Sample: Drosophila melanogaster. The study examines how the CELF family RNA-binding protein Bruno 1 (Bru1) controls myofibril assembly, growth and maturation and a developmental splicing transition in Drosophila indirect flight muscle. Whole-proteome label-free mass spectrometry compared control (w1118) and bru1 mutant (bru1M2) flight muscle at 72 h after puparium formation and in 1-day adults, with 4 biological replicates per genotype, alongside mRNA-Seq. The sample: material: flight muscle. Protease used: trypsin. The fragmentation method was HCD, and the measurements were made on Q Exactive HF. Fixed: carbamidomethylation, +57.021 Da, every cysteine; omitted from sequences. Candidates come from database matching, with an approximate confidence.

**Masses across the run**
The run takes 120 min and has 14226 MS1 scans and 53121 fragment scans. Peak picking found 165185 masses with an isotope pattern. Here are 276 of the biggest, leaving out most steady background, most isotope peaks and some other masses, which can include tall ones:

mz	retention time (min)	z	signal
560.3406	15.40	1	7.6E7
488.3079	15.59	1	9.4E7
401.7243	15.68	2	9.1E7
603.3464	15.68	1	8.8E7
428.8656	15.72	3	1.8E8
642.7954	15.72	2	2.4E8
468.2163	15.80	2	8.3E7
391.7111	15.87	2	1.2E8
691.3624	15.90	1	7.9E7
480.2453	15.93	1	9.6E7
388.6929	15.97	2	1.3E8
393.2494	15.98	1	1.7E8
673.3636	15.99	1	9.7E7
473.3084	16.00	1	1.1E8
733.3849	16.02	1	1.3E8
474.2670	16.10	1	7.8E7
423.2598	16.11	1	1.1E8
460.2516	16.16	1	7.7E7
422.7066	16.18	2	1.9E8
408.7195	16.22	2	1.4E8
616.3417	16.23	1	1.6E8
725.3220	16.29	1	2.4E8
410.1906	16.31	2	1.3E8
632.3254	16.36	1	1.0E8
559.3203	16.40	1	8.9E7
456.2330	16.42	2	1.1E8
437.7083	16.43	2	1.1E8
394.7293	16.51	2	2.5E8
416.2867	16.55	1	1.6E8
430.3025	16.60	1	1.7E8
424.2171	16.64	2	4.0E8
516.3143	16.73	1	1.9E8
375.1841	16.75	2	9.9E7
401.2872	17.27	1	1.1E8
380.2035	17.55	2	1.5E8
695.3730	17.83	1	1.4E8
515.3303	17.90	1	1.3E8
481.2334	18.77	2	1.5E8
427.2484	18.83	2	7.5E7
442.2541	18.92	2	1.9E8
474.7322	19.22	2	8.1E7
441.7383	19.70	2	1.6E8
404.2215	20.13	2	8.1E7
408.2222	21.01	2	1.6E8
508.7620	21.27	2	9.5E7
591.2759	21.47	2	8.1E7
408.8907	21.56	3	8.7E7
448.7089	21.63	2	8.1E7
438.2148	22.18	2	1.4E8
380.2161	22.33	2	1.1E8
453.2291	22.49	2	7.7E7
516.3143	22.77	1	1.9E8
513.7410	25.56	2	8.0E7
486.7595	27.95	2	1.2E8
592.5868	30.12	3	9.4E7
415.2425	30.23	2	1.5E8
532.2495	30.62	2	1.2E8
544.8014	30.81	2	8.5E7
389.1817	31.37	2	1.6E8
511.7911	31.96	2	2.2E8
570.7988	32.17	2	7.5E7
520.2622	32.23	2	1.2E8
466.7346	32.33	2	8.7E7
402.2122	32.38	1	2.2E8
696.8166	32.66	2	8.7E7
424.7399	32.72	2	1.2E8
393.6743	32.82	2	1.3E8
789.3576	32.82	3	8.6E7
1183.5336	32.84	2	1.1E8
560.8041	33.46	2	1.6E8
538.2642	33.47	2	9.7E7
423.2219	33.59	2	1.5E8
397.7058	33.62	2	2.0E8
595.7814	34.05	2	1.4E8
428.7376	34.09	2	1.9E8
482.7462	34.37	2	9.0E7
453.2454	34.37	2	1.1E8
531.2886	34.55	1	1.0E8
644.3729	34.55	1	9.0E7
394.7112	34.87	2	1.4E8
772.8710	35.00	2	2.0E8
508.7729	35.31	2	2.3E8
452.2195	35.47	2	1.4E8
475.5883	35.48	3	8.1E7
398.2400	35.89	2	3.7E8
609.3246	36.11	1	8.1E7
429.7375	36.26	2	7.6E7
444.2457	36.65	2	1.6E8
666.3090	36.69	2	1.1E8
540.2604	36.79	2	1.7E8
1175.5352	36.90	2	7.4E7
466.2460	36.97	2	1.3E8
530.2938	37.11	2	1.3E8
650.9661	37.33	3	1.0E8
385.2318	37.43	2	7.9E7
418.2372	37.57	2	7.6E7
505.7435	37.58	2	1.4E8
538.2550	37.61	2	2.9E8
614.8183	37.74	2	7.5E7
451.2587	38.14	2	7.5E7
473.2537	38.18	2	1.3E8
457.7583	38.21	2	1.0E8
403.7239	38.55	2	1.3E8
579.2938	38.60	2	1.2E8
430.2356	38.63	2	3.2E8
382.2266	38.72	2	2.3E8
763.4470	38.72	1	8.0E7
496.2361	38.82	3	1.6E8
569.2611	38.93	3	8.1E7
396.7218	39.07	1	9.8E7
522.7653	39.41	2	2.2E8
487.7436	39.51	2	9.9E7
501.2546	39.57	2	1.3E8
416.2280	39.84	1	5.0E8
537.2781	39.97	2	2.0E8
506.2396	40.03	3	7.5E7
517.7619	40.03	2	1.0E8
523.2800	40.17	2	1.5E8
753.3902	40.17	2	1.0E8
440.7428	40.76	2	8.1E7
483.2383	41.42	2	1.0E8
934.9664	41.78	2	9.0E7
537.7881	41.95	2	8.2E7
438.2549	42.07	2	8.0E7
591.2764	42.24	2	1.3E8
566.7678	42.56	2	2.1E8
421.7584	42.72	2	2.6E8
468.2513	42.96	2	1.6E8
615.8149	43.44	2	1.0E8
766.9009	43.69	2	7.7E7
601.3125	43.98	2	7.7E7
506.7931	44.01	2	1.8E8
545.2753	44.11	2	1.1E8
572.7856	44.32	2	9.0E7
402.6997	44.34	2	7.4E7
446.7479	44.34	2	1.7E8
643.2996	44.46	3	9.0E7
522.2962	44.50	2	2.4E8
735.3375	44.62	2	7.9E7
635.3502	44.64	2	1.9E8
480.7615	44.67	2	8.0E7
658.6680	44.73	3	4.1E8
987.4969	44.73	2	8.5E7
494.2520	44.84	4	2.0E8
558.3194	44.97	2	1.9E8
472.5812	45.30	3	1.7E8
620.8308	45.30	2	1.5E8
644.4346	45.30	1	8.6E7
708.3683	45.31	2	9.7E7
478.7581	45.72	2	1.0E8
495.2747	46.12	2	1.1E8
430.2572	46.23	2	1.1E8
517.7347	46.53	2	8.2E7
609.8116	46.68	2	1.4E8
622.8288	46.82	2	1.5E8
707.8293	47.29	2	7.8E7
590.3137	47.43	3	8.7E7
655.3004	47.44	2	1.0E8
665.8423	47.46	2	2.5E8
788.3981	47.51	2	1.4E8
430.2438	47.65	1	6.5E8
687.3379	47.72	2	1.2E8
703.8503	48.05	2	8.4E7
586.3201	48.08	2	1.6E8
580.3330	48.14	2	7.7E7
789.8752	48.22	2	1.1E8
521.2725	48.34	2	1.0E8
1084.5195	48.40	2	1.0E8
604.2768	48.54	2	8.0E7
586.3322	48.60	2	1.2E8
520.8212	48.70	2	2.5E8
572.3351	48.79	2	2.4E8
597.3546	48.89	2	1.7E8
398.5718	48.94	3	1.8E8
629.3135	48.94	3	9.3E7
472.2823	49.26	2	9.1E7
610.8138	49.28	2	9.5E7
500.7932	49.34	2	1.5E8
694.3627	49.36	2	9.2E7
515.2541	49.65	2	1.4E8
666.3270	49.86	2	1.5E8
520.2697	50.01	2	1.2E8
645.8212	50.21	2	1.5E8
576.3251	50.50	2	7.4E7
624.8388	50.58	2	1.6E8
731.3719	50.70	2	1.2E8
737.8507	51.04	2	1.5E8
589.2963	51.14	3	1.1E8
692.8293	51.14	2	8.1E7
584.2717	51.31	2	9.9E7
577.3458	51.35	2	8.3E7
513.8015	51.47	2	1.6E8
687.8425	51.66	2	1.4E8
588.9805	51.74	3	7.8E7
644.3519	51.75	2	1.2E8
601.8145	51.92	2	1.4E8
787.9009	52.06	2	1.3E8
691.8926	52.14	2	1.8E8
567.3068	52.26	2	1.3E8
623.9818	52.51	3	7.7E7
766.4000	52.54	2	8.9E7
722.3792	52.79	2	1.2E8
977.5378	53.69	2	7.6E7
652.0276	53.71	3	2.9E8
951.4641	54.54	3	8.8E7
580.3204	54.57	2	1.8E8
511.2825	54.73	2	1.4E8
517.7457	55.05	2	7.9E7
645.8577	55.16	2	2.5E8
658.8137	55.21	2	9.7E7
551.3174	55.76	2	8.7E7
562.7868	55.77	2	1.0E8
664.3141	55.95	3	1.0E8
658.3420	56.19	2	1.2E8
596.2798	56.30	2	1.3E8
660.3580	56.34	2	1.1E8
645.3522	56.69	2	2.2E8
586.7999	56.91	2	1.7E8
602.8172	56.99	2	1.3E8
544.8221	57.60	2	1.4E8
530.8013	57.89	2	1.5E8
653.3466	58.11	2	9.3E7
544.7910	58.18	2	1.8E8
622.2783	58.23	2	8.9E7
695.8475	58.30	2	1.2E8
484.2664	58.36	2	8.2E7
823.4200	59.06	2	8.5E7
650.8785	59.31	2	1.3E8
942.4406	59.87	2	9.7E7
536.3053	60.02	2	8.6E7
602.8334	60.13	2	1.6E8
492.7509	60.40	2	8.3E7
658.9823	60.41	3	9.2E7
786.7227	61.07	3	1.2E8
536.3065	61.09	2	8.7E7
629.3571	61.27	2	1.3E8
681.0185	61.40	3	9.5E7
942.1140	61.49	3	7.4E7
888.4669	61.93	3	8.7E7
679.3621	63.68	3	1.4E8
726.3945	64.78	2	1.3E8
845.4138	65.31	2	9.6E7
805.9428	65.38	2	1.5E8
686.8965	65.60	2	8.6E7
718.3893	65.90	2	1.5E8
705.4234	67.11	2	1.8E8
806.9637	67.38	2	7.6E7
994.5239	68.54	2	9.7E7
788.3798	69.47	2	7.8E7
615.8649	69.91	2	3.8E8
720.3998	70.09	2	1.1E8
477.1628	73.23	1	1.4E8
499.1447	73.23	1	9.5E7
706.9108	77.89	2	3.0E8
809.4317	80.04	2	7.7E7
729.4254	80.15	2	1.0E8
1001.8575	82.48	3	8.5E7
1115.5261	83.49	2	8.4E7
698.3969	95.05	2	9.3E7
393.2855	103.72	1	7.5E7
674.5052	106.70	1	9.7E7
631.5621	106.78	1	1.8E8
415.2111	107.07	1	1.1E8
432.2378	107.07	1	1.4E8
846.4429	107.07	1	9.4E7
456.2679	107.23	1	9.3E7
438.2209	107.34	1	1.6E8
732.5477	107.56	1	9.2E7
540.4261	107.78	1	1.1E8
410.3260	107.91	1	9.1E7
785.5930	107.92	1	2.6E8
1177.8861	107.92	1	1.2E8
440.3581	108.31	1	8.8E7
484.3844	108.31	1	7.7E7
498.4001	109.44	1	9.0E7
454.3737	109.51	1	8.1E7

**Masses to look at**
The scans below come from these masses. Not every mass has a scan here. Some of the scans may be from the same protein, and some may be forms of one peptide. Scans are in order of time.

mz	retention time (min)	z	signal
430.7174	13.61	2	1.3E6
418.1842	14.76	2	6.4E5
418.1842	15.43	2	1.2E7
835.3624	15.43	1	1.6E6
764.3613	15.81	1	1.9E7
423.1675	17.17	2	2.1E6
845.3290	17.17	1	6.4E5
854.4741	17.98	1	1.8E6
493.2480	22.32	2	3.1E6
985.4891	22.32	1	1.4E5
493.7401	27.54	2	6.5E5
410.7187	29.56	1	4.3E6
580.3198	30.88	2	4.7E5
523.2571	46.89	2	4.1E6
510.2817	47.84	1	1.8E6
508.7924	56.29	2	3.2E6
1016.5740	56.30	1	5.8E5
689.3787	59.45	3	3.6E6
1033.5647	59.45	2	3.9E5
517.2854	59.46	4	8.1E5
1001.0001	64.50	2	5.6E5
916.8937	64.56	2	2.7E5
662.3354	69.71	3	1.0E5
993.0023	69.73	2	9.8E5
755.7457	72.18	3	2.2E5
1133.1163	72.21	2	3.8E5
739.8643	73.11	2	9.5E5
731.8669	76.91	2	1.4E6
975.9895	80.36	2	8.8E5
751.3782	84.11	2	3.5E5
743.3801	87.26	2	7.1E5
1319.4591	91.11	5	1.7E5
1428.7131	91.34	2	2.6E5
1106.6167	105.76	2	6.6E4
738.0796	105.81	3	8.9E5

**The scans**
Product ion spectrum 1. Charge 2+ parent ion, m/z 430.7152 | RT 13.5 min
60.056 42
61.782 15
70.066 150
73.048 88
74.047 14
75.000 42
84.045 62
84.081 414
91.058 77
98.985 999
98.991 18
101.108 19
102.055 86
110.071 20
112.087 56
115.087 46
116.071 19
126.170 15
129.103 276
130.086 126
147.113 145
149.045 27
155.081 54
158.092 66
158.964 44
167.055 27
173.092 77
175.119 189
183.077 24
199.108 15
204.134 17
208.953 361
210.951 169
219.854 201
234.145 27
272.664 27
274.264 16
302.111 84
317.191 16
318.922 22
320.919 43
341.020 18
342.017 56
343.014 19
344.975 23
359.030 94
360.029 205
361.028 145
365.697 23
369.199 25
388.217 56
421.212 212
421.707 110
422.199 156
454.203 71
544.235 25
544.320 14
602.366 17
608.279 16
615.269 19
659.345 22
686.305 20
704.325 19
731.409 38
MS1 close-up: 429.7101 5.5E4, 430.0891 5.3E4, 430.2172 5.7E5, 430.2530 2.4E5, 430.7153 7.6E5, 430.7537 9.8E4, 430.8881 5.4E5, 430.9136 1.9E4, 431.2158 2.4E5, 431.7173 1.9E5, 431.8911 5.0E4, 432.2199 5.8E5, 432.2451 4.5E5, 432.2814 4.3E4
Best match: EADRPGSK with an M+1 precursor
How sure: 90%
Assignments: y1 at 147.113 | y2 at 234.145 | y4 at 388.217 | y5 at 544.320 | y5(2+) at 272.664 | y6 at 659.345 | y7(2+) at 365.697 | y1-18 at 129.103 | y1-17 at 130.086 | b2-18 at 183.077 | b4-18 at 454.203 | b6-18 at 608.279 | a1 at 102.055 | a2 at 173.092 | parent-18(2+) at 421.212 | parent-17(2+) at 421.707 | imm P at 70.066 | imm E-18 at 84.045 | imm K-17 at 84.081 | imm K at 101.108 | imm R-17 at 112.087

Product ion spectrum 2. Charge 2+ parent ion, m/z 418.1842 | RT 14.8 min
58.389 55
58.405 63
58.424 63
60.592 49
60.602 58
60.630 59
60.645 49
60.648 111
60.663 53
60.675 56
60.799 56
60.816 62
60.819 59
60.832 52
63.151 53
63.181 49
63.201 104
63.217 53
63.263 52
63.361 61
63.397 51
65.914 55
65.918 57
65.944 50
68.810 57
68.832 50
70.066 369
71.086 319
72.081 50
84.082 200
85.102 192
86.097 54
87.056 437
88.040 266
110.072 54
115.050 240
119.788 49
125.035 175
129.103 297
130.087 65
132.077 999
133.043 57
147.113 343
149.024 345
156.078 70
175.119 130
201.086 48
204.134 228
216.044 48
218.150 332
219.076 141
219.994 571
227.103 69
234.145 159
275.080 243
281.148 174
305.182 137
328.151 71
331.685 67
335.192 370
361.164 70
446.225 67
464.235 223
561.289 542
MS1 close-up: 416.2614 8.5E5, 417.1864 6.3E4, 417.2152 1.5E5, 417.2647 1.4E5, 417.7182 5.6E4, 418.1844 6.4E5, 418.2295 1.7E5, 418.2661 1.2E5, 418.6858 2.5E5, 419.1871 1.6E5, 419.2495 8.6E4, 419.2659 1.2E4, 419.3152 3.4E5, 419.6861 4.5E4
Best match: NCPETSK
How sure: 99%
From: CCHC-type zinc finger nucleic acid binding protein (CNBP, Q8T8R1)
Assignments: y1 at 147.113 | y2 at 234.145 | y3 at 335.192 | y4 at 464.235 | y5 at 561.289 | y5(2+) at 281.148 | y6(2+) at 361.164 | b2 at 275.080 | y1-18 at 129.103 | y1-17 at 130.087 | y4-18 at 446.225 | a1 at 87.056 | internal PET at 328.151 | imm P at 70.066 | imm K-17 at 84.082 | imm C(cam) at 133.043

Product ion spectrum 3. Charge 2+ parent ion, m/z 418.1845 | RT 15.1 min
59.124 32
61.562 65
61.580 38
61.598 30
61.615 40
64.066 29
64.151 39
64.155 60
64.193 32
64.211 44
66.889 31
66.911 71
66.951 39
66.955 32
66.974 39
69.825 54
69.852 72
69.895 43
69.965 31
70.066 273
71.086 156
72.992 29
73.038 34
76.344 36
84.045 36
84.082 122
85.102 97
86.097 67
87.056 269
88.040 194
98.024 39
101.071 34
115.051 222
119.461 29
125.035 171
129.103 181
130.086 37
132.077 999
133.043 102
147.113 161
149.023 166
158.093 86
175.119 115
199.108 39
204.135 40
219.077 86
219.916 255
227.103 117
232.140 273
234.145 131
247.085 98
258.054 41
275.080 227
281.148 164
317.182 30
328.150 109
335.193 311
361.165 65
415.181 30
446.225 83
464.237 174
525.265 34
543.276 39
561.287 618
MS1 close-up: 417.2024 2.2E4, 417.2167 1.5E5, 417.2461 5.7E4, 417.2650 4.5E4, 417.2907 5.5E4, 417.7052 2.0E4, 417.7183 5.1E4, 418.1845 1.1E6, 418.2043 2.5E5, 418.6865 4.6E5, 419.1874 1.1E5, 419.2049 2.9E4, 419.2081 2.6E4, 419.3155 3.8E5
Same precursor as scan 2 and at about the same time. Recurring here: that scan's b2, y1, y2, y3, y4, y5, y5(2+) and y6(2+).
Best match: NCPETSK
How sure: 99%
From: CCHC-type zinc finger nucleic acid binding protein (CNBP, Q8T8R1)
Assignments: y1 at 147.113 | y2 at 234.145 | y3 at 335.193 | y4 at 464.237 | y5 at 561.287 | y5(2+) at 281.148 | y6(2+) at 361.165 | b2 at 275.080 | y1-18 at 129.103 | y1-17 at 130.086 | y3-18 at 317.182 | y4-18 at 446.225 | y5-18 at 543.276 | b2-17 at 258.054 | a1 at 87.056 | a2 at 247.085 | internal PET at 328.150 | internal PETS at 415.181 | imm P at 70.066 | imm E-18 at 84.045 | imm K-17 at 84.082 | imm C(cam) at 133.043

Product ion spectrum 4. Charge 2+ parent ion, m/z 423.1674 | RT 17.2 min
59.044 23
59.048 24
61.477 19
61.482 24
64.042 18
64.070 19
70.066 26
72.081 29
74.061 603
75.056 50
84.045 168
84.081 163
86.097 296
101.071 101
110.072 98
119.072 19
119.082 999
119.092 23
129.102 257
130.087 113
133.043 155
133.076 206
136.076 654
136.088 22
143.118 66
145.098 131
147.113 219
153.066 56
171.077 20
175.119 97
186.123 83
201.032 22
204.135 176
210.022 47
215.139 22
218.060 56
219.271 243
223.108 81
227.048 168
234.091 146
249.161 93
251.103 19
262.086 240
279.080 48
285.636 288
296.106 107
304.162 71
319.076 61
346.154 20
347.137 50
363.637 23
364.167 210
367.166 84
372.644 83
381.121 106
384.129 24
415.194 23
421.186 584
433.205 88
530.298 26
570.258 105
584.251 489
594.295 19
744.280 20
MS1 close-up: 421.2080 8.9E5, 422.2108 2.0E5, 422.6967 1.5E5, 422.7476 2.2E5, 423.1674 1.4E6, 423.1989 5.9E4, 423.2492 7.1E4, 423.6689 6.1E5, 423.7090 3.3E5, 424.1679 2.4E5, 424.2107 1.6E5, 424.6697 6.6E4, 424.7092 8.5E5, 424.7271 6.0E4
Best match: TCYGCGK
How sure: 99%
From: CCHC-type zinc finger nucleic acid binding protein (CNBP, Q8T8R1)
Assignments: y1 at 147.113 | y2 at 204.135 | y3 at 364.167 | y4 at 421.186 | y5 at 584.251 | y6 at 744.280 | y6(2+) at 372.644 | b2 at 262.086 | y1-18 at 129.102 | y1-17 at 130.087 | y2-18 at 186.123 | y3-18 at 346.154 | y3-17 at 347.137 | a1 at 74.061 | a2 at 234.091 | internal GC at 218.060 | internal CYG at 381.121 | imm K-17 at 84.081 | imm C(cam) at 133.043 | imm Y at 136.076

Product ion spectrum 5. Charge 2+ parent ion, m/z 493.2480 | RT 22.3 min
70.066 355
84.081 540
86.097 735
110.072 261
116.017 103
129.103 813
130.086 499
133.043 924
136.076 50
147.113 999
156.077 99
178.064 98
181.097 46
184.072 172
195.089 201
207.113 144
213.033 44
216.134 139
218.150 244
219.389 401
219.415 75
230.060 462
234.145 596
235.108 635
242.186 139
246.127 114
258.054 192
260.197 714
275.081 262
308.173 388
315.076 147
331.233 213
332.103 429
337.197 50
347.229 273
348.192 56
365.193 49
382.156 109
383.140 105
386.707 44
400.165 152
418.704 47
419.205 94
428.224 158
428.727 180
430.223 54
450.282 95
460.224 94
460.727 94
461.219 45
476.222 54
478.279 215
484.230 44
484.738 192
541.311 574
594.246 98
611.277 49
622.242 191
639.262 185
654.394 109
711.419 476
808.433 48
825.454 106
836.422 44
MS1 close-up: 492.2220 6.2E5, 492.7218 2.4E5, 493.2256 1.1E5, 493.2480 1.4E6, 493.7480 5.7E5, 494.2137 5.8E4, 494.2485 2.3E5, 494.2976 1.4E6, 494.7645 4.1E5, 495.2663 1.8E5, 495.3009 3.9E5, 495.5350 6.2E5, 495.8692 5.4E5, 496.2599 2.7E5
Best match: CNGIGHISK
How sure: 99%
From: CCHC-type zinc finger nucleic acid binding protein (CNBP, Q8T8R1)
Assignments: y1 at 147.113 | y2 at 234.145 | y3 at 347.229 | y5 at 541.311 | y6 at 654.394 | y7 at 711.419 | y8 at 825.454 | b2 at 275.081 | b3 at 332.103 | b6 at 639.262 | y1-18 at 129.103 | y1-17 at 130.086 | y2-18 at 216.134 | y8-17 at 808.433 | b2-17 at 258.054 | b3-17 at 315.076 | b6-17 at 622.242 | a1 at 133.043 | a6 at 611.277 | parent-17(2+) at 484.738 | internal GH at 195.089 | internal IGH at 308.173 | internal GIGH at 365.193 | imm K-17 at 84.081 | imm L/I at 86.097 | imm H at 110.072

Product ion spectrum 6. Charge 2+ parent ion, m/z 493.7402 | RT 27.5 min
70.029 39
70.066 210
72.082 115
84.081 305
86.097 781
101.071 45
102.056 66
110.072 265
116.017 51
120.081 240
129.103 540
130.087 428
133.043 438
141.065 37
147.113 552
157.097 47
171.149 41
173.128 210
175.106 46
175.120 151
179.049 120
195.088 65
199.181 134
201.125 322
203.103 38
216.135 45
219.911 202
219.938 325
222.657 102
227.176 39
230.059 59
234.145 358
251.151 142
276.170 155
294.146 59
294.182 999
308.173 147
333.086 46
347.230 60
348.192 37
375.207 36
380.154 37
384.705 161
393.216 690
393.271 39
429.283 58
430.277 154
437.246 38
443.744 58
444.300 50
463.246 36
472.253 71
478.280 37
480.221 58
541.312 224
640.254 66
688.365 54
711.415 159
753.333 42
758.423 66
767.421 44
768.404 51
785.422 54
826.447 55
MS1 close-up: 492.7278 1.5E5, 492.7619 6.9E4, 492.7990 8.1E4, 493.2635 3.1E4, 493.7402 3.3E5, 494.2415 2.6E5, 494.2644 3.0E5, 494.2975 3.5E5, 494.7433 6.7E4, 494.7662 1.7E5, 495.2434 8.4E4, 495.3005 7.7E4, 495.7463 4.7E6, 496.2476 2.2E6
Compared with scan 5, this peptide measures about 0.98 Da heavier. The peaks in common include that scan's y1, y2, y3, y5 and y7. Moved by the same mass: that scan's b3 to 333.086, b6 to 640.254, y8 to 826.447.
Best match: CN(deam)GIGHISK
How sure: 99%
From: CCHC-type zinc finger nucleic acid binding protein (CNBP, Q8T8R1)
Assignments: y1 at 147.113 | y2 at 234.145 | y3 at 347.230 | y5 at 541.312 | y7 at 711.415 | y8 at 826.447 | b3 at 333.086 | b6 at 640.254 | b7 at 753.333 | y1-18 at 129.103 | y1-17 at 130.087 | y2-18 at 216.135 | a1 at 133.043 | internal IGH at 308.173 | imm K-17 at 84.081 | imm L/I at 86.097 | imm H at 110.072

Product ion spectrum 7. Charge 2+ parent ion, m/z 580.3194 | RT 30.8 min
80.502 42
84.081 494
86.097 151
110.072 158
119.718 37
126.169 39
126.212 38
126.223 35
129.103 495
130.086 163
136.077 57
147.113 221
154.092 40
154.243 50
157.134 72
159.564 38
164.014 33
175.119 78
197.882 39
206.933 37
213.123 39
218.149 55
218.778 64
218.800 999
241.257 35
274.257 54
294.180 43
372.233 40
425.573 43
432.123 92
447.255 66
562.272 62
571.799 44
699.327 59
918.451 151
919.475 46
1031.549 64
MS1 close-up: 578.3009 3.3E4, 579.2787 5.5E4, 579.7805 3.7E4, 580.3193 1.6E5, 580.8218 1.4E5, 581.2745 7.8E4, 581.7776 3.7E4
Best match: KLDNLETQAK
How sure: 99%
From: Single-pass membrane and coiled-coil domain-containing protein 4 homolog (CG33169, Q8SY72)
Assignments: y1 at 147.113 | y2 at 218.149 | y4 at 447.255 | y8 at 918.451 | y1-18 at 129.103 | y1-17 at 130.086 | parent-17(2+) at 571.799 | imm K-17 at 84.081 | imm L/I at 86.097

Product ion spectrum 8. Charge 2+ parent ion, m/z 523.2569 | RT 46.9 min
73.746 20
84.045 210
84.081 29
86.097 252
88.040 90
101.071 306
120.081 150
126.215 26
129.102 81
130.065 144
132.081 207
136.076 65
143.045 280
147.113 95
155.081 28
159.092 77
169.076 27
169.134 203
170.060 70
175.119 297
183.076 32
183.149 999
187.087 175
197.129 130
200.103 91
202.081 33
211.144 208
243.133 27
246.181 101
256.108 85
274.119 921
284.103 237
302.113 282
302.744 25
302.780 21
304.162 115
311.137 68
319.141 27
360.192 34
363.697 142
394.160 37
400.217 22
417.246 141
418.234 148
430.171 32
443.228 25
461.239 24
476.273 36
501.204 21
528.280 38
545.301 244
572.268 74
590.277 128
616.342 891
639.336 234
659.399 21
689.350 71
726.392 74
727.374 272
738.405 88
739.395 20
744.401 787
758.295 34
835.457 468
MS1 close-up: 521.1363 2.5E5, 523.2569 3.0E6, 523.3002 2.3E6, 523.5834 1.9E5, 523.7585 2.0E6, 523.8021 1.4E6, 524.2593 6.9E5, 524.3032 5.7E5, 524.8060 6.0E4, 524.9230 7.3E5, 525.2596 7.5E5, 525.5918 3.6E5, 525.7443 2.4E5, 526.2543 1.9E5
Best match: DWQAQIER
How sure: 99%
From: GTP-binding nuclear protein Ran (Ran, Q9VZ23)
Assignments: y1 at 175.119 | y2 at 304.162 | y3 at 417.246 | y4 at 545.301 | y5 at 616.342 | y6 at 744.401 | b2 at 302.113 | b3 at 430.171 | b4 at 501.204 | y3-17 at 400.217 | y4-17 at 528.280 | y6-18 at 726.392 | y6-17 at 727.374 | y6-18(2+) at 363.697 | b2-18 at 284.103 | a1 at 88.040 | a2 at 274.119 | internal QA at 200.103 | internal IE at 243.133 | imm E-18 at 84.045 | imm L/I at 86.097 | imm Q at 101.071 | imm W at 159.092

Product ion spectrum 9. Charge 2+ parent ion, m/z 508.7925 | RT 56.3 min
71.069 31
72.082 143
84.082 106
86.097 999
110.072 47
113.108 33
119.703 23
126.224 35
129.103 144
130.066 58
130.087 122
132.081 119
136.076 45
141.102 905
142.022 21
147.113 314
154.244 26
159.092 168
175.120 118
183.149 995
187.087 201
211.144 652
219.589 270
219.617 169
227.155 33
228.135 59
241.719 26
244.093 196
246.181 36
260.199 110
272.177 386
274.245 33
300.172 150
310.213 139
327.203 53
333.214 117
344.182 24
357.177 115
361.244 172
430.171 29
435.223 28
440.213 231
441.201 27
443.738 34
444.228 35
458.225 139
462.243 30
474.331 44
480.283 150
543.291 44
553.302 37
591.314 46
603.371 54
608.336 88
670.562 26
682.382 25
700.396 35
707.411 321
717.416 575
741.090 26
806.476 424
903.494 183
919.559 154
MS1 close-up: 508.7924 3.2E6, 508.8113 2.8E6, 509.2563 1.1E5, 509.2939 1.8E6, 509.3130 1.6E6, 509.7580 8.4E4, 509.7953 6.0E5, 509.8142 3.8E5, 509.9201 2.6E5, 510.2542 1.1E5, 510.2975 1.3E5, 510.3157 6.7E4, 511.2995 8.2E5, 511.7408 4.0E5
Best match: LWNELTIK
How sure: 99%
From: 26S proteasome non-ATPase regulatory subunit 13 (Rpn9, Q7KMP8)
Assignments: y1 at 147.113 | y2 at 260.199 | y3 at 361.244 | y4 at 474.331 | y5 at 603.371 | y6 at 717.416 | y7 at 903.494 | b2 at 300.172 | y1-18 at 129.103 | y1-17 at 130.087 | y6-17 at 700.396 | y7-17(2+) at 443.738 | a2 at 272.177 | internal ELT at 344.182 | internal NEL at 357.177 | internal WNE at 430.171 | internal NELT at 458.225 | imm K-17 at 84.082 | imm L/I at 86.097 | imm W at 159.092

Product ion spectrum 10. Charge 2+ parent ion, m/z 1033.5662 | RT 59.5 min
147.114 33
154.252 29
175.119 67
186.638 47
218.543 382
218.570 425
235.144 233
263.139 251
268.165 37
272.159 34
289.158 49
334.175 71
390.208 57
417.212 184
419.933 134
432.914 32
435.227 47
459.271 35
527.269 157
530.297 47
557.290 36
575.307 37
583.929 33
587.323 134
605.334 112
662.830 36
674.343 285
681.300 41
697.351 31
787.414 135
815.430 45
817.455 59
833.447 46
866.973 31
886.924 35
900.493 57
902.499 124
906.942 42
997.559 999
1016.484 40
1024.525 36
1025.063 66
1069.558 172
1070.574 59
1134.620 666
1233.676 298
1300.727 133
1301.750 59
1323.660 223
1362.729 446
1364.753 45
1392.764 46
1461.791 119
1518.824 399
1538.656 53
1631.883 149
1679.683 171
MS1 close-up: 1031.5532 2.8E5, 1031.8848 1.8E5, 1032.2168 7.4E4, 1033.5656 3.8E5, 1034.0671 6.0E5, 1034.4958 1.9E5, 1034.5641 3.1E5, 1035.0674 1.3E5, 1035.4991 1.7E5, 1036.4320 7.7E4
Best match: YVATLGVEVHPLIFHTNR
How sure: 99%
From: GTP-binding nuclear protein Ran (Ran, Q9VZ23)
Assignments: y1 at 175.119 | y2 at 289.158 | y3 at 390.208 | y4 at 527.269 | y5 at 674.343 | y6 at 787.414 | y7 at 900.493 | y8 at 997.559 | y9 at 1134.620 | y10 at 1233.676 | y11 at 1362.729 | y12 at 1461.791 | y13 at 1518.824 | y14 at 1631.883 | y15(2+) at 866.973 | y16(2+) at 902.499 | b2 at 263.139 | b3 at 334.175 | b4 at 435.227 | b6 at 605.334 | b8 at 833.447 | b10 at 1069.558 | b13 at 1392.764 | b4-18 at 417.212 | b5-18 at 530.297 | b6-18 at 587.323 | b8-18 at 815.430 | a2 at 235.144 | parent-17(2+) at 1025.063 | internal VAT at 272.159

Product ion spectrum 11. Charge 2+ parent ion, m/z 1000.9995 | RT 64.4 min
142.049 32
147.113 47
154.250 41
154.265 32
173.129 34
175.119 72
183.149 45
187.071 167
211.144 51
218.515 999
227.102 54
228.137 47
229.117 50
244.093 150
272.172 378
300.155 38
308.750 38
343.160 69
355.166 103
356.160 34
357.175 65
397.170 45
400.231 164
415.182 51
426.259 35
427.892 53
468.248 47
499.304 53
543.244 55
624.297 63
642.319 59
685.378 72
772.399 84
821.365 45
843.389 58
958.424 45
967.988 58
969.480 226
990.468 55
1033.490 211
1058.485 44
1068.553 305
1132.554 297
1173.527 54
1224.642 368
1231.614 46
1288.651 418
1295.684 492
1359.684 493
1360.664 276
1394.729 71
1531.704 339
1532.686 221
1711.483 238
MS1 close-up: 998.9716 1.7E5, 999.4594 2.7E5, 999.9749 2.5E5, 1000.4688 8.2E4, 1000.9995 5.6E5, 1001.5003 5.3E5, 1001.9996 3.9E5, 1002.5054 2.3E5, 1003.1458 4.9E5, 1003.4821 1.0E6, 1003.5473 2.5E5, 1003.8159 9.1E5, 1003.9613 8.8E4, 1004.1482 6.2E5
Best match: GEIDQVAGVVNM(ox)SWVQPR
How sure: 99%
From: 26S proteasome non-ATPase regulatory subunit 13 (Rpn9, Q7KMP8)
Assignments: y1 at 175.119 | y2 at 272.172 | y3 at 400.231 | y4 at 499.304 | y5 at 685.378 | y6 at 772.399 | y8 at 1033.490 | y9 at 1132.554 | y10 at 1231.614 | y11 at 1288.651 | y12 at 1359.684 | b2 at 187.071 | b3 at 300.155 | b4 at 415.182 | b5 at 543.244 | b6 at 642.319 | y9-64 at 1068.553 | y11-64 at 1224.642 | y12-64 at 1295.684 | b4-18 at 397.170 | b6-18 at 624.297 | internal DQV at 343.160 | internal IDQ at 357.175

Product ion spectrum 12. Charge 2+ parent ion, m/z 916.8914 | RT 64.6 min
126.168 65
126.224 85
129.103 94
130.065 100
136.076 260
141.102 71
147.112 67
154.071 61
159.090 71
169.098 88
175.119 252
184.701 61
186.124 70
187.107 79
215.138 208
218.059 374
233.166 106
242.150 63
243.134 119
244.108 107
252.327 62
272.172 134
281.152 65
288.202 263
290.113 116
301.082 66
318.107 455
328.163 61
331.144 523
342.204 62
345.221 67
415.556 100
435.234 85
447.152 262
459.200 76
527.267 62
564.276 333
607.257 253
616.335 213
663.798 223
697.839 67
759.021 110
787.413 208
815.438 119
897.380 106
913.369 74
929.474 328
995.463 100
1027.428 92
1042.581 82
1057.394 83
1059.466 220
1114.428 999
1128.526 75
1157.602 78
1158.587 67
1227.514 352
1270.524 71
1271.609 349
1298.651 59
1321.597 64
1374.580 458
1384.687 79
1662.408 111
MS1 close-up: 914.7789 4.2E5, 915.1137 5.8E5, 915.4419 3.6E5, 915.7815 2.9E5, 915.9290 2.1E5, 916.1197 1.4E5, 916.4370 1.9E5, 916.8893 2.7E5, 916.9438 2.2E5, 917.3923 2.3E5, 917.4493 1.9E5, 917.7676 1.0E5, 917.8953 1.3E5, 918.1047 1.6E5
Best match: CGLQFLGCSMDEYPR
How sure: 99%
From: 26S proteasome non-ATPase regulatory subunit 13 (Rpn9, Q7KMP8)
Assignments: y1 at 175.119 | y2 at 272.172 | y3 at 435.234 | y4 at 564.276 | y7 at 897.380 | y9 at 1114.428 | y10 at 1227.514 | y11 at 1374.580 | b2 at 218.059 | b3 at 331.144 | b4 at 459.200 | imm Y at 136.076

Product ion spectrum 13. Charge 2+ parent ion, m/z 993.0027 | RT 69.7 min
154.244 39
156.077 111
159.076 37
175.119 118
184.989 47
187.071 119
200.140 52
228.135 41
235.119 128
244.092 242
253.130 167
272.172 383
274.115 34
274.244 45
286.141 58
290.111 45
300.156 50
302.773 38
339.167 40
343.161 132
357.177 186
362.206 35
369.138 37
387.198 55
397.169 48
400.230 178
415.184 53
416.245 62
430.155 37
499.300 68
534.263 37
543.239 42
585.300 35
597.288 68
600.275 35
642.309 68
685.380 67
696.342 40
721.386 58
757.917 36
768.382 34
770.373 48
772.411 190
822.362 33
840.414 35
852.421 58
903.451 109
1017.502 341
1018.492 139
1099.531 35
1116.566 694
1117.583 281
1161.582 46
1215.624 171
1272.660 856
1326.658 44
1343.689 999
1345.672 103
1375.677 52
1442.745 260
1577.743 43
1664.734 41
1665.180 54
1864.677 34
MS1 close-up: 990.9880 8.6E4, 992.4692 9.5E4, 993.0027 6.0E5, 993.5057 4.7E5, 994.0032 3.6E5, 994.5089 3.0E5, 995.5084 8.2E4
Relative to scan 11, the neutral mass is about 15.99 Da lighter. Shared peaks include that scan's b5, b6, y1, y2, y3, y4, y5 and y6. Moved by the same mass: scan 11's y8 to 1017.502, y9 to 1116.566, y10 to 1215.624, y11 to 1272.660, y12 to 1343.689.
Best match: GEIDQVAGVVNMSWVQPR
How sure: 99%
From: 26S proteasome non-ATPase regulatory subunit 13 (Rpn9, Q7KMP8)
Assignments: y1 at 175.119 | y2 at 272.172 | y3 at 400.230 | y4 at 499.300 | y5 at 685.380 | y6 at 772.411 | y7 at 903.451 | y8 at 1017.502 | y9 at 1116.566 | y10 at 1215.624 | y11 at 1272.660 | y12 at 1343.689 | y13 at 1442.745 | b2 at 187.071 | b3 at 300.156 | b4 at 415.184 | b5 at 543.239 | b6 at 642.309 | b8 at 770.373 | y9-17 at 1099.531 | y12-17 at 1326.658 | b4-18 at 397.169 | b9-17 at 852.421 | a2 at 159.076 | internal QV-28 at 200.140 | internal QV at 228.135 | internal DQ at 244.092 | internal DQV at 343.161 | internal IDQ at 357.177

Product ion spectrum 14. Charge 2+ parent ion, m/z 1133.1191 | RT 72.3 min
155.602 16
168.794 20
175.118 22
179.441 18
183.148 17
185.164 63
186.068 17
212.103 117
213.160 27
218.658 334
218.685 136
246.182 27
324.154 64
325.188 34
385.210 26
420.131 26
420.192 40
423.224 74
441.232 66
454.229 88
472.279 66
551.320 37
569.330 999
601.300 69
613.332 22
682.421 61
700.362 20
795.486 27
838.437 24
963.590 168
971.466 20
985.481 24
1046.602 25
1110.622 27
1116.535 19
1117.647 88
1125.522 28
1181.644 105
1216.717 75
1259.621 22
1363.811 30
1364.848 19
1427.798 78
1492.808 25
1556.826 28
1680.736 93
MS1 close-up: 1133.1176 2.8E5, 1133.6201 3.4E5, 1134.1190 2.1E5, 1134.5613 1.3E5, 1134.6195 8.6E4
Best match: LVGDPNLEFVAM(ox)PALLPPEVK
How sure: 99%
From: GTP-binding nuclear protein Ran (Ran, Q9VZ23)
Assignments: y2 at 246.182 | y4 at 472.279 | y5 at 569.330 | y6 at 682.421 | y7 at 795.486 | y9 at 963.590 | y10 at 1110.622 | y11 at 1181.644 | y13 at 1427.798 | y14 at 1556.826 | b2 at 213.160 | b4 at 385.210 | b8 at 838.437 | b9 at 985.481 | y5-18 at 551.320 | a2 at 185.164 | internal PN at 212.103 | internal PPE at 324.154 | internal PNL at 325.188 | internal PPEV at 423.224 | internal PNLE at 454.229 | internal PNLEF at 601.300

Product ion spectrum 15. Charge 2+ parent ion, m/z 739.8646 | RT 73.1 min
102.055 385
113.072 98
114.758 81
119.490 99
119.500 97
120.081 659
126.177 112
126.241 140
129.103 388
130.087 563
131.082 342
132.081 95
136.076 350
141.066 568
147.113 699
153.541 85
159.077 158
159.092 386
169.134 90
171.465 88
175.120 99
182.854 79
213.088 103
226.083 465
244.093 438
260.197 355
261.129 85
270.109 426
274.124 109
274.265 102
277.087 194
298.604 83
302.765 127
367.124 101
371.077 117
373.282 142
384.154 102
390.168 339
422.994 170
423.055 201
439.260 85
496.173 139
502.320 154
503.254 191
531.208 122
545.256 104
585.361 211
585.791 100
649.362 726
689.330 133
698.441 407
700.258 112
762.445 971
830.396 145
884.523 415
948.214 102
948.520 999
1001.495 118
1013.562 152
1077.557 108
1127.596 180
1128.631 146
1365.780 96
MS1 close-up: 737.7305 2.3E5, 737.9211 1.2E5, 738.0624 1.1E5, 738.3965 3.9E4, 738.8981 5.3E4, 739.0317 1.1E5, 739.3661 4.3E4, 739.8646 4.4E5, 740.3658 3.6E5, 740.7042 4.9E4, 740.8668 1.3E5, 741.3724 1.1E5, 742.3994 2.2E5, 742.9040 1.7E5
Best match: GTENEWLM(ox)ELLK
How sure: 99%
From: 26S proteasome non-ATPase regulatory subunit 13 (Rpn9, Q7KMP8)
Assignments: y1 at 147.113 | y2 at 260.197 | y3 at 373.282 | y4 at 502.320 | y5 at 649.362 | y6 at 762.445 | y7 at 948.520 | y8 at 1077.557 | b2 at 159.077 | b5 at 531.208 | y1-18 at 129.103 | y1-17 at 130.087 | y5-64 at 585.361 | y6-64 at 698.441 | y7-64 at 884.523 | y8-64 at 1013.562 | b2-18 at 141.066 | b3-18 at 270.109 | b4-18 at 384.154 | b6-17 at 700.258 | a2 at 131.082 | internal EN-18 at 226.083 | internal EN at 244.093 | internal LM(ox) at 261.129 | internal M(ox)E at 277.087 | internal LM(ox)E at 390.168 | internal LM(ox)EL at 503.254 | imm E at 102.055 | imm W at 159.092

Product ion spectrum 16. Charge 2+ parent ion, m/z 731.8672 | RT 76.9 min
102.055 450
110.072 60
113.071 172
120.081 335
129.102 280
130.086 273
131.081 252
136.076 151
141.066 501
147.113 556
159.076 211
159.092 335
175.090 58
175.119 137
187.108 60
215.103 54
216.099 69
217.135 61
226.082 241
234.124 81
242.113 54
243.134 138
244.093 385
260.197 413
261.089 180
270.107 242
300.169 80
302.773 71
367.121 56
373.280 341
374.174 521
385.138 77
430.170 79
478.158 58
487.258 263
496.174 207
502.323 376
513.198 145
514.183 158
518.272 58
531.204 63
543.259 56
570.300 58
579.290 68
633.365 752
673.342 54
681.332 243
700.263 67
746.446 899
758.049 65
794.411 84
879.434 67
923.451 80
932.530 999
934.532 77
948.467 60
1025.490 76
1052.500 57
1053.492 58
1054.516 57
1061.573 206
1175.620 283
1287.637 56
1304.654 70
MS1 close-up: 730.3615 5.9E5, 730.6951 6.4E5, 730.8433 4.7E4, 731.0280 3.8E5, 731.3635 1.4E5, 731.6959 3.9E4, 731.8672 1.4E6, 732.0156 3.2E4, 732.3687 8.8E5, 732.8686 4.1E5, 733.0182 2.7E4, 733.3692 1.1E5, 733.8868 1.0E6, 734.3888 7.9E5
Against scan 15, this peptide measures about 15.99 Da lighter. The peaks in common include that scan's b2, b5, y1, y2, y3 and y4. Moved by the same mass: scan 15's y5 to 633.365, y6 to 746.446, y7 to 932.530, y8 to 1061.573.
Best match: GTENEWLMELLK
How sure: 99%
From: 26S proteasome non-ATPase regulatory subunit 13 (Rpn9, Q7KMP8)
Assignments: y1 at 147.113 | y2 at 260.197 | y3 at 373.280 | y4 at 502.323 | y5 at 633.365 | y6 at 746.446 | y7 at 932.530 | y8 at 1061.573 | y9 at 1175.620 | y10 at 1304.654 | b2 at 159.076 | b5 at 531.204 | y1-18 at 129.102 | y1-17 at 130.086 | y10-17 at 1287.637 | b2-18 at 141.066 | b3-18 at 270.107 | b4-17 at 385.138 | b5-18 at 513.198 | b5-17 at 514.183 | b6-17 at 700.263 | a2 at 131.081 | internal EN-28 at 216.099 | internal EN-18 at 226.082 | internal EL at 243.134 | internal EN at 244.093 | internal ME at 261.089 | internal WL at 300.169 | internal LME at 374.174 | internal NEW at 430.170 | internal LMEL at 487.258 | internal NEWL at 543.259 | imm E at 102.055 | imm W at 159.092
Likely co-fragmented peptide: DVVHQMSVQLEELYNGATR (3+, m/z 730.36): y1 at 175.119 | b2 at 215.103 | b5 at 579.290 | y6 at 681.332 | y7 at 794.411 | y9 at 1052.500

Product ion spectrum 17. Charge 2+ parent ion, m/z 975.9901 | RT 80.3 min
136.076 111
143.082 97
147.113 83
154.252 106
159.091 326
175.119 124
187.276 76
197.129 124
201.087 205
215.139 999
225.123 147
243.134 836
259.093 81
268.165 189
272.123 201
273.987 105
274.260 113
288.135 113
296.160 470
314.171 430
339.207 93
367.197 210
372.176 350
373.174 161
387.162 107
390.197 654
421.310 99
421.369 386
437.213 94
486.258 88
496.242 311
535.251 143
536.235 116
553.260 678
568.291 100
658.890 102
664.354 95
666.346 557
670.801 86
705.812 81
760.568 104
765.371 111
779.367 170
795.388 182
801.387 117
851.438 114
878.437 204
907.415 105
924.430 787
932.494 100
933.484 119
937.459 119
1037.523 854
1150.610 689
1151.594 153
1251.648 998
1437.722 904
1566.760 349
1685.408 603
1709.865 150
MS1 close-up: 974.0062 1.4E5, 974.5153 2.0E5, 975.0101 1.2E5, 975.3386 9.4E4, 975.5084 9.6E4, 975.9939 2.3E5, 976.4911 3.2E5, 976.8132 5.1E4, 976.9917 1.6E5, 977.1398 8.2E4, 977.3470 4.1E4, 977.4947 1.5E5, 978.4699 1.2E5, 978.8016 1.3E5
Best match: ELAAEWTLIEELYNEK
How sure: 99%
From: 26S proteasome non-ATPase regulatory subunit 13 (Rpn9, Q7KMP8)
Assignments: y1 at 147.113 | y3 at 390.197 | y4 at 553.260 | y5 at 666.346 | y6 at 795.388 | y7 at 924.430 | y8 at 1037.523 | y9 at 1150.610 | y10 at 1251.648 | y11 at 1437.722 | y12 at 1566.760 | b2 at 243.134 | b3 at 314.171 | b7 at 801.387 | y3-17 at 373.174 | y4-18 at 535.251 | y4-17 at 536.235 | y7-17 at 907.415 | b2-18 at 225.123 | b3-18 at 296.160 | b4-18 at 367.197 | b5-18 at 496.242 | a2 at 215.139 | internal AA at 143.082 | internal AE at 201.087 | internal EE at 259.093 | internal AAE at 272.123 | internal WT at 288.135 | internal IEE at 372.176 | imm Y at 136.076 | imm W at 159.091

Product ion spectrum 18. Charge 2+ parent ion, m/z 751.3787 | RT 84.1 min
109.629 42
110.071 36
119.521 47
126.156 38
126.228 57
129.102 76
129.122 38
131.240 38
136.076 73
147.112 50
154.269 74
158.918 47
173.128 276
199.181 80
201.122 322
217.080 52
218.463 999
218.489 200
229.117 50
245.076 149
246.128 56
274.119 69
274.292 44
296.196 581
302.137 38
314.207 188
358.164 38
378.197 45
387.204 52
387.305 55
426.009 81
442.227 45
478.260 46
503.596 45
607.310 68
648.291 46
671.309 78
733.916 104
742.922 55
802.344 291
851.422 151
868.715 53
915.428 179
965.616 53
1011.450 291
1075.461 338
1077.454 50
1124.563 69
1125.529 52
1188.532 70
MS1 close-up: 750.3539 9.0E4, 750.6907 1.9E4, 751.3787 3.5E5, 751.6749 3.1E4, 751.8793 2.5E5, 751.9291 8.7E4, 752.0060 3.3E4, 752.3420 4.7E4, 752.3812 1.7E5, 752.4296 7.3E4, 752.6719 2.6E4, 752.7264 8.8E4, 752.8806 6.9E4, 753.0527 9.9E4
Best match: ISLLCLMEM(ox)TFK
How sure: 95%
From: 26S proteasome non-ATPase regulatory subunit 13 (Rpn9, Q7KMP8)
Assignments: y1 at 147.112 | y5 at 671.309 | y6 at 802.344 | y7 at 915.428 | y8 at 1075.461 | y9 at 1188.532 | b2 at 201.122 | b3 at 314.207 | y1-18 at 129.102 | y3-17 at 378.197 | y5-64 at 607.310 | b3-18 at 296.196 | a2 at 173.128 | internal LLC at 387.204

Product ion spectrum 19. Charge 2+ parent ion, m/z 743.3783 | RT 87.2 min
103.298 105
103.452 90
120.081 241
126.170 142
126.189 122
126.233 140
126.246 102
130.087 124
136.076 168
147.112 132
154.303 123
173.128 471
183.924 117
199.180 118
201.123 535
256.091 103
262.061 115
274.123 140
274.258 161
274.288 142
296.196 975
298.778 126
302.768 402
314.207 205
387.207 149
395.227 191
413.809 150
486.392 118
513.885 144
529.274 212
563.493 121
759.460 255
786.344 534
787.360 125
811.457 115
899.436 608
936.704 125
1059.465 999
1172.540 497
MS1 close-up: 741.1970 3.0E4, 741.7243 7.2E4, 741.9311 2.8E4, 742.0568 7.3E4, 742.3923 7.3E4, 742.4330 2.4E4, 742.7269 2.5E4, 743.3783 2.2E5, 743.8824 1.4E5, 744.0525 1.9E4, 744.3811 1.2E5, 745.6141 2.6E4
Against scan 18, the neutral mass is about 16.00 Da lighter. Shared peaks include scan 18's b2, b3 and y1. Shifted by that mass: that scan's y6 to 786.344, y7 to 899.436, y8 to 1059.465, y9 to 1172.540.
Best match: ISLLCLMEMTFK
How sure: 99%
From: 26S proteasome non-ATPase regulatory subunit 13 (Rpn9, Q7KMP8)
Assignments: y1 at 147.112 | y3 at 395.227 | y6 at 786.344 | y7 at 899.436 | y8 at 1059.465 | y9 at 1172.540 | b2 at 201.123 | b3 at 314.207 | y1-17 at 130.087 | b3-18 at 296.196 | a2 at 173.128 | internal LC at 274.123 | internal LLC at 387.207 | imm F at 120.081

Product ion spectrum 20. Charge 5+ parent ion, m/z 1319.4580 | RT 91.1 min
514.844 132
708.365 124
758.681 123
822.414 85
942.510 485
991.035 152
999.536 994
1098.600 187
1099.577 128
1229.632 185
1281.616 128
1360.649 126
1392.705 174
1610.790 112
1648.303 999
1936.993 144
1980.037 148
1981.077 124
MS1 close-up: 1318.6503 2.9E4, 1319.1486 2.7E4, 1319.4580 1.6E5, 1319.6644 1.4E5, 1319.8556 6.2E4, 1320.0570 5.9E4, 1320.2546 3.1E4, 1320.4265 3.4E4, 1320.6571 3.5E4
Best match: not identified

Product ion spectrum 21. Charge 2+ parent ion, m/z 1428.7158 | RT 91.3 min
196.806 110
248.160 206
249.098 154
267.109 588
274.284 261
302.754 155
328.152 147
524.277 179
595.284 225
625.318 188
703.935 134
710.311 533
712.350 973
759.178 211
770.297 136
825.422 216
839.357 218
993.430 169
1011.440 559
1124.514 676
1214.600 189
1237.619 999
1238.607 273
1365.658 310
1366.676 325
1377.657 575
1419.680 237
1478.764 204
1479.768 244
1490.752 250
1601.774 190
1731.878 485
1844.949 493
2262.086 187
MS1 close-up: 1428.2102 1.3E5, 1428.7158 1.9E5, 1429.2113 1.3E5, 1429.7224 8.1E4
Best match: HESLQDETALLQLYQNFLSTFETK with an M+1 precursor
How sure: 99%
From: 26S proteasome non-ATPase regulatory subunit 13 (Rpn9, Q7KMP8)
Assignments: y2 at 248.160 | y4 at 524.277 | y5 at 625.318 | y6 at 712.350 | y7 at 825.422 | y10 at 1214.600 | y11 at 1377.657 | y12 at 1490.752 | y14 at 1731.878 | y15 at 1844.949 | b2 at 267.109 | b5 at 595.284 | b6 at 710.311 | b7 at 839.357 | b9 at 1011.440 | b10 at 1124.514 | b11 at 1237.619 | b12 at 1365.658 | b13 at 1478.764 | y13-17 at 1601.774 | b2-18 at 249.098 | b9-18 at 993.430 | parent-17(2+) at 1419.680 | b13 13C at 1479.768

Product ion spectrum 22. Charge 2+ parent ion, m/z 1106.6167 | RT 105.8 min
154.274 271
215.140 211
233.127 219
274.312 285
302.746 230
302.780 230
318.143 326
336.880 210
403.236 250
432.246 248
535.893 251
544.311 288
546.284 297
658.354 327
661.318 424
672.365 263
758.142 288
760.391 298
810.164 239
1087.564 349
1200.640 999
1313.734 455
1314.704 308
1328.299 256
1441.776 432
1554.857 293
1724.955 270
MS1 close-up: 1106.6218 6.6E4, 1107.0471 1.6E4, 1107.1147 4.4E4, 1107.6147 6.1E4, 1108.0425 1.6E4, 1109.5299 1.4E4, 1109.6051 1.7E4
Best match: INPYGLIQILEVVVDNIGDK
How sure: 99%
From: 26S proteasome non-ATPase regulatory subunit 13 (Rpn9, Q7KMP8)
Assignments: y4 at 432.246 | y5 at 546.284 | y6 at 661.318 | y7 at 760.391 | y10 at 1087.564 | y11 at 1200.640 | y12 at 1313.734 | y13 at 1441.776 | y14 at 1554.857 | y16 at 1724.955 | b6 at 658.354 | internal PYG at 318.143 | internal PYGLI at 544.311

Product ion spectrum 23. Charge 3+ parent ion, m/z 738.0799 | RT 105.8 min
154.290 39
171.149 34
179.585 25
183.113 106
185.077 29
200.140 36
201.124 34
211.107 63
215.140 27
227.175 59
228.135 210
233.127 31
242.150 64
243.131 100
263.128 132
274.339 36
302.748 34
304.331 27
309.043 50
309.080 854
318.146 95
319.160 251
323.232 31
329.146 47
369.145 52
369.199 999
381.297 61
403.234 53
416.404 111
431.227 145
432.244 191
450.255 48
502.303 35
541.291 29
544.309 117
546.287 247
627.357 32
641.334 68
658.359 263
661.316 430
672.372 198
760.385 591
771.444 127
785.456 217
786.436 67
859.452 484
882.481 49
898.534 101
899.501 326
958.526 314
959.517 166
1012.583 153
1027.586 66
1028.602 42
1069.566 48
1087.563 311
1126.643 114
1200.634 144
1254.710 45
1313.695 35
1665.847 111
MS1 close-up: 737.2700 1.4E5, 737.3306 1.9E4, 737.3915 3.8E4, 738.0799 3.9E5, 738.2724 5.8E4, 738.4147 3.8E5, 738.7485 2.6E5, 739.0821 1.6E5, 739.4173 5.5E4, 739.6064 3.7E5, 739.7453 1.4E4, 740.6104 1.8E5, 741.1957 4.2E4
Same neutral mass as scan 22, at another charge and at about the same time. The peaks in common include that scan's b6, y4, y5, y6, y7, y10 and y11.
Best match: INPYGLIQILEVVVDNIGDK
How sure: 99%
From: 26S proteasome non-ATPase regulatory subunit 13 (Rpn9, Q7KMP8)
Assignments: y3 at 319.160 | y4 at 432.244 | y5 at 546.287 | y6 at 661.316 | y7 at 760.385 | y8 at 859.452 | y9 at 958.526 | y10 at 1087.563 | y11 at 1200.634 | b2 at 228.135 | b6 at 658.359 | b7 at 771.444 | b8 at 899.501 | b9 at 1012.583 | b11 at 1254.710 | y10-18 at 1069.566 | b2-17 at 211.107 | b6-17 at 641.334 | b8-17 at 882.481 | a2 at 200.140 | internal LI at 227.175 | internal IQ at 242.150 | internal PYG at 318.146 | internal VDN at 329.146 | internal PYGL at 431.227 | internal PYGLI at 544.309 | internal PYGLIQ at 672.372

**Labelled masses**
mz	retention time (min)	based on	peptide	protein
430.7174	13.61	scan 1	EADRPGSK with an M+1 precursor	-
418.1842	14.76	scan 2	NCPETSK	CNBP
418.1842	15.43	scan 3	NCPETSK	CNBP
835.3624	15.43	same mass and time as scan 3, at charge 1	NCPETSK	CNBP
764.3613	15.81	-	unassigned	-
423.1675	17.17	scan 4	TCYGCGK	CNBP
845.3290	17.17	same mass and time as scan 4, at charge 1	TCYGCGK	CNBP
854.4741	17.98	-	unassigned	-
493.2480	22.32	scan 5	CNGIGHISK	CNBP
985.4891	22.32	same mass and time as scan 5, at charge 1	CNGIGHISK	CNBP
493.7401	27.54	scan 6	CN(deam)GIGHISK	CNBP
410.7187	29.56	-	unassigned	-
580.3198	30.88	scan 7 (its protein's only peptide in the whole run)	KLDNLETQAK	CG33169 (rests on one peptide)
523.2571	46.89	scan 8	DWQAQIER	Ran
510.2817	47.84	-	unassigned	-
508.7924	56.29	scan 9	LWNELTIK	Rpn9
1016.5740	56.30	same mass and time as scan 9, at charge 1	LWNELTIK	Rpn9
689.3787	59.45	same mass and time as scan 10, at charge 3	YVATLGVEVHPLIFHTNR	Ran
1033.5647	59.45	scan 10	YVATLGVEVHPLIFHTNR	Ran
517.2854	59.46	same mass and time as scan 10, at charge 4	YVATLGVEVHPLIFHTNR	Ran
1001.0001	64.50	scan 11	GEIDQVAGVVNM(ox)SWVQPR	Rpn9
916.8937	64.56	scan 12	CGLQFLGCSMDEYPR	Rpn9
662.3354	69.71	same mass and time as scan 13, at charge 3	GEIDQVAGVVNMSWVQPR	Rpn9
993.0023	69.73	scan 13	GEIDQVAGVVNMSWVQPR	Rpn9
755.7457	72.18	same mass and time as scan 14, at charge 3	LVGDPNLEFVAM(ox)PALLPPEVK	Ran
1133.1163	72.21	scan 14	LVGDPNLEFVAM(ox)PALLPPEVK	Ran
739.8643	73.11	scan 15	GTENEWLM(ox)ELLK	Rpn9
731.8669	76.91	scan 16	GTENEWLMELLK	Rpn9
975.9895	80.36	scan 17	ELAAEWTLIEELYNEK	Rpn9
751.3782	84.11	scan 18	ISLLCLMEM(ox)TFK	Rpn9
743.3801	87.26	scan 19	ISLLCLMEMTFK	Rpn9
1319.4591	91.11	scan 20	unassigned	-
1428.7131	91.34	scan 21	HESLQDETALLQLYQNFLSTFETK with an M+1 precursor	Rpn9
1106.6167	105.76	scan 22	INPYGLIQILEVVVDNIGDK	Rpn9
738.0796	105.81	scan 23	INPYGLIQILEVVVDNIGDK	Rpn9

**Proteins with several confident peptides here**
- Scans 2, 3, 4, 5 and 6: 3 peptides of CCHC-type zinc finger nucleic acid binding protein (CNBP, Q8T8R1). These scans cover residues 80-88 and 137-150 of its 165 residues.
- Scans 8, 10 and 14: 3 peptides of GTP-binding nuclear protein Ran (Ran, Q9VZ23). These scans cover residues 39-56, 168-188 and 192-199 of its 216 residues.
- Scans 9, 11, 12, 13, 15, 16, 17, 18, 19, 21, 22 and 23: 8 peptides of 26S proteasome non-ATPase regulatory subunit 13 (Rpn9, Q7KMP8). These scans cover residues 22-45, 52-95, 181-195, 232-243, 277-288 and 327-344 of its 382 residues.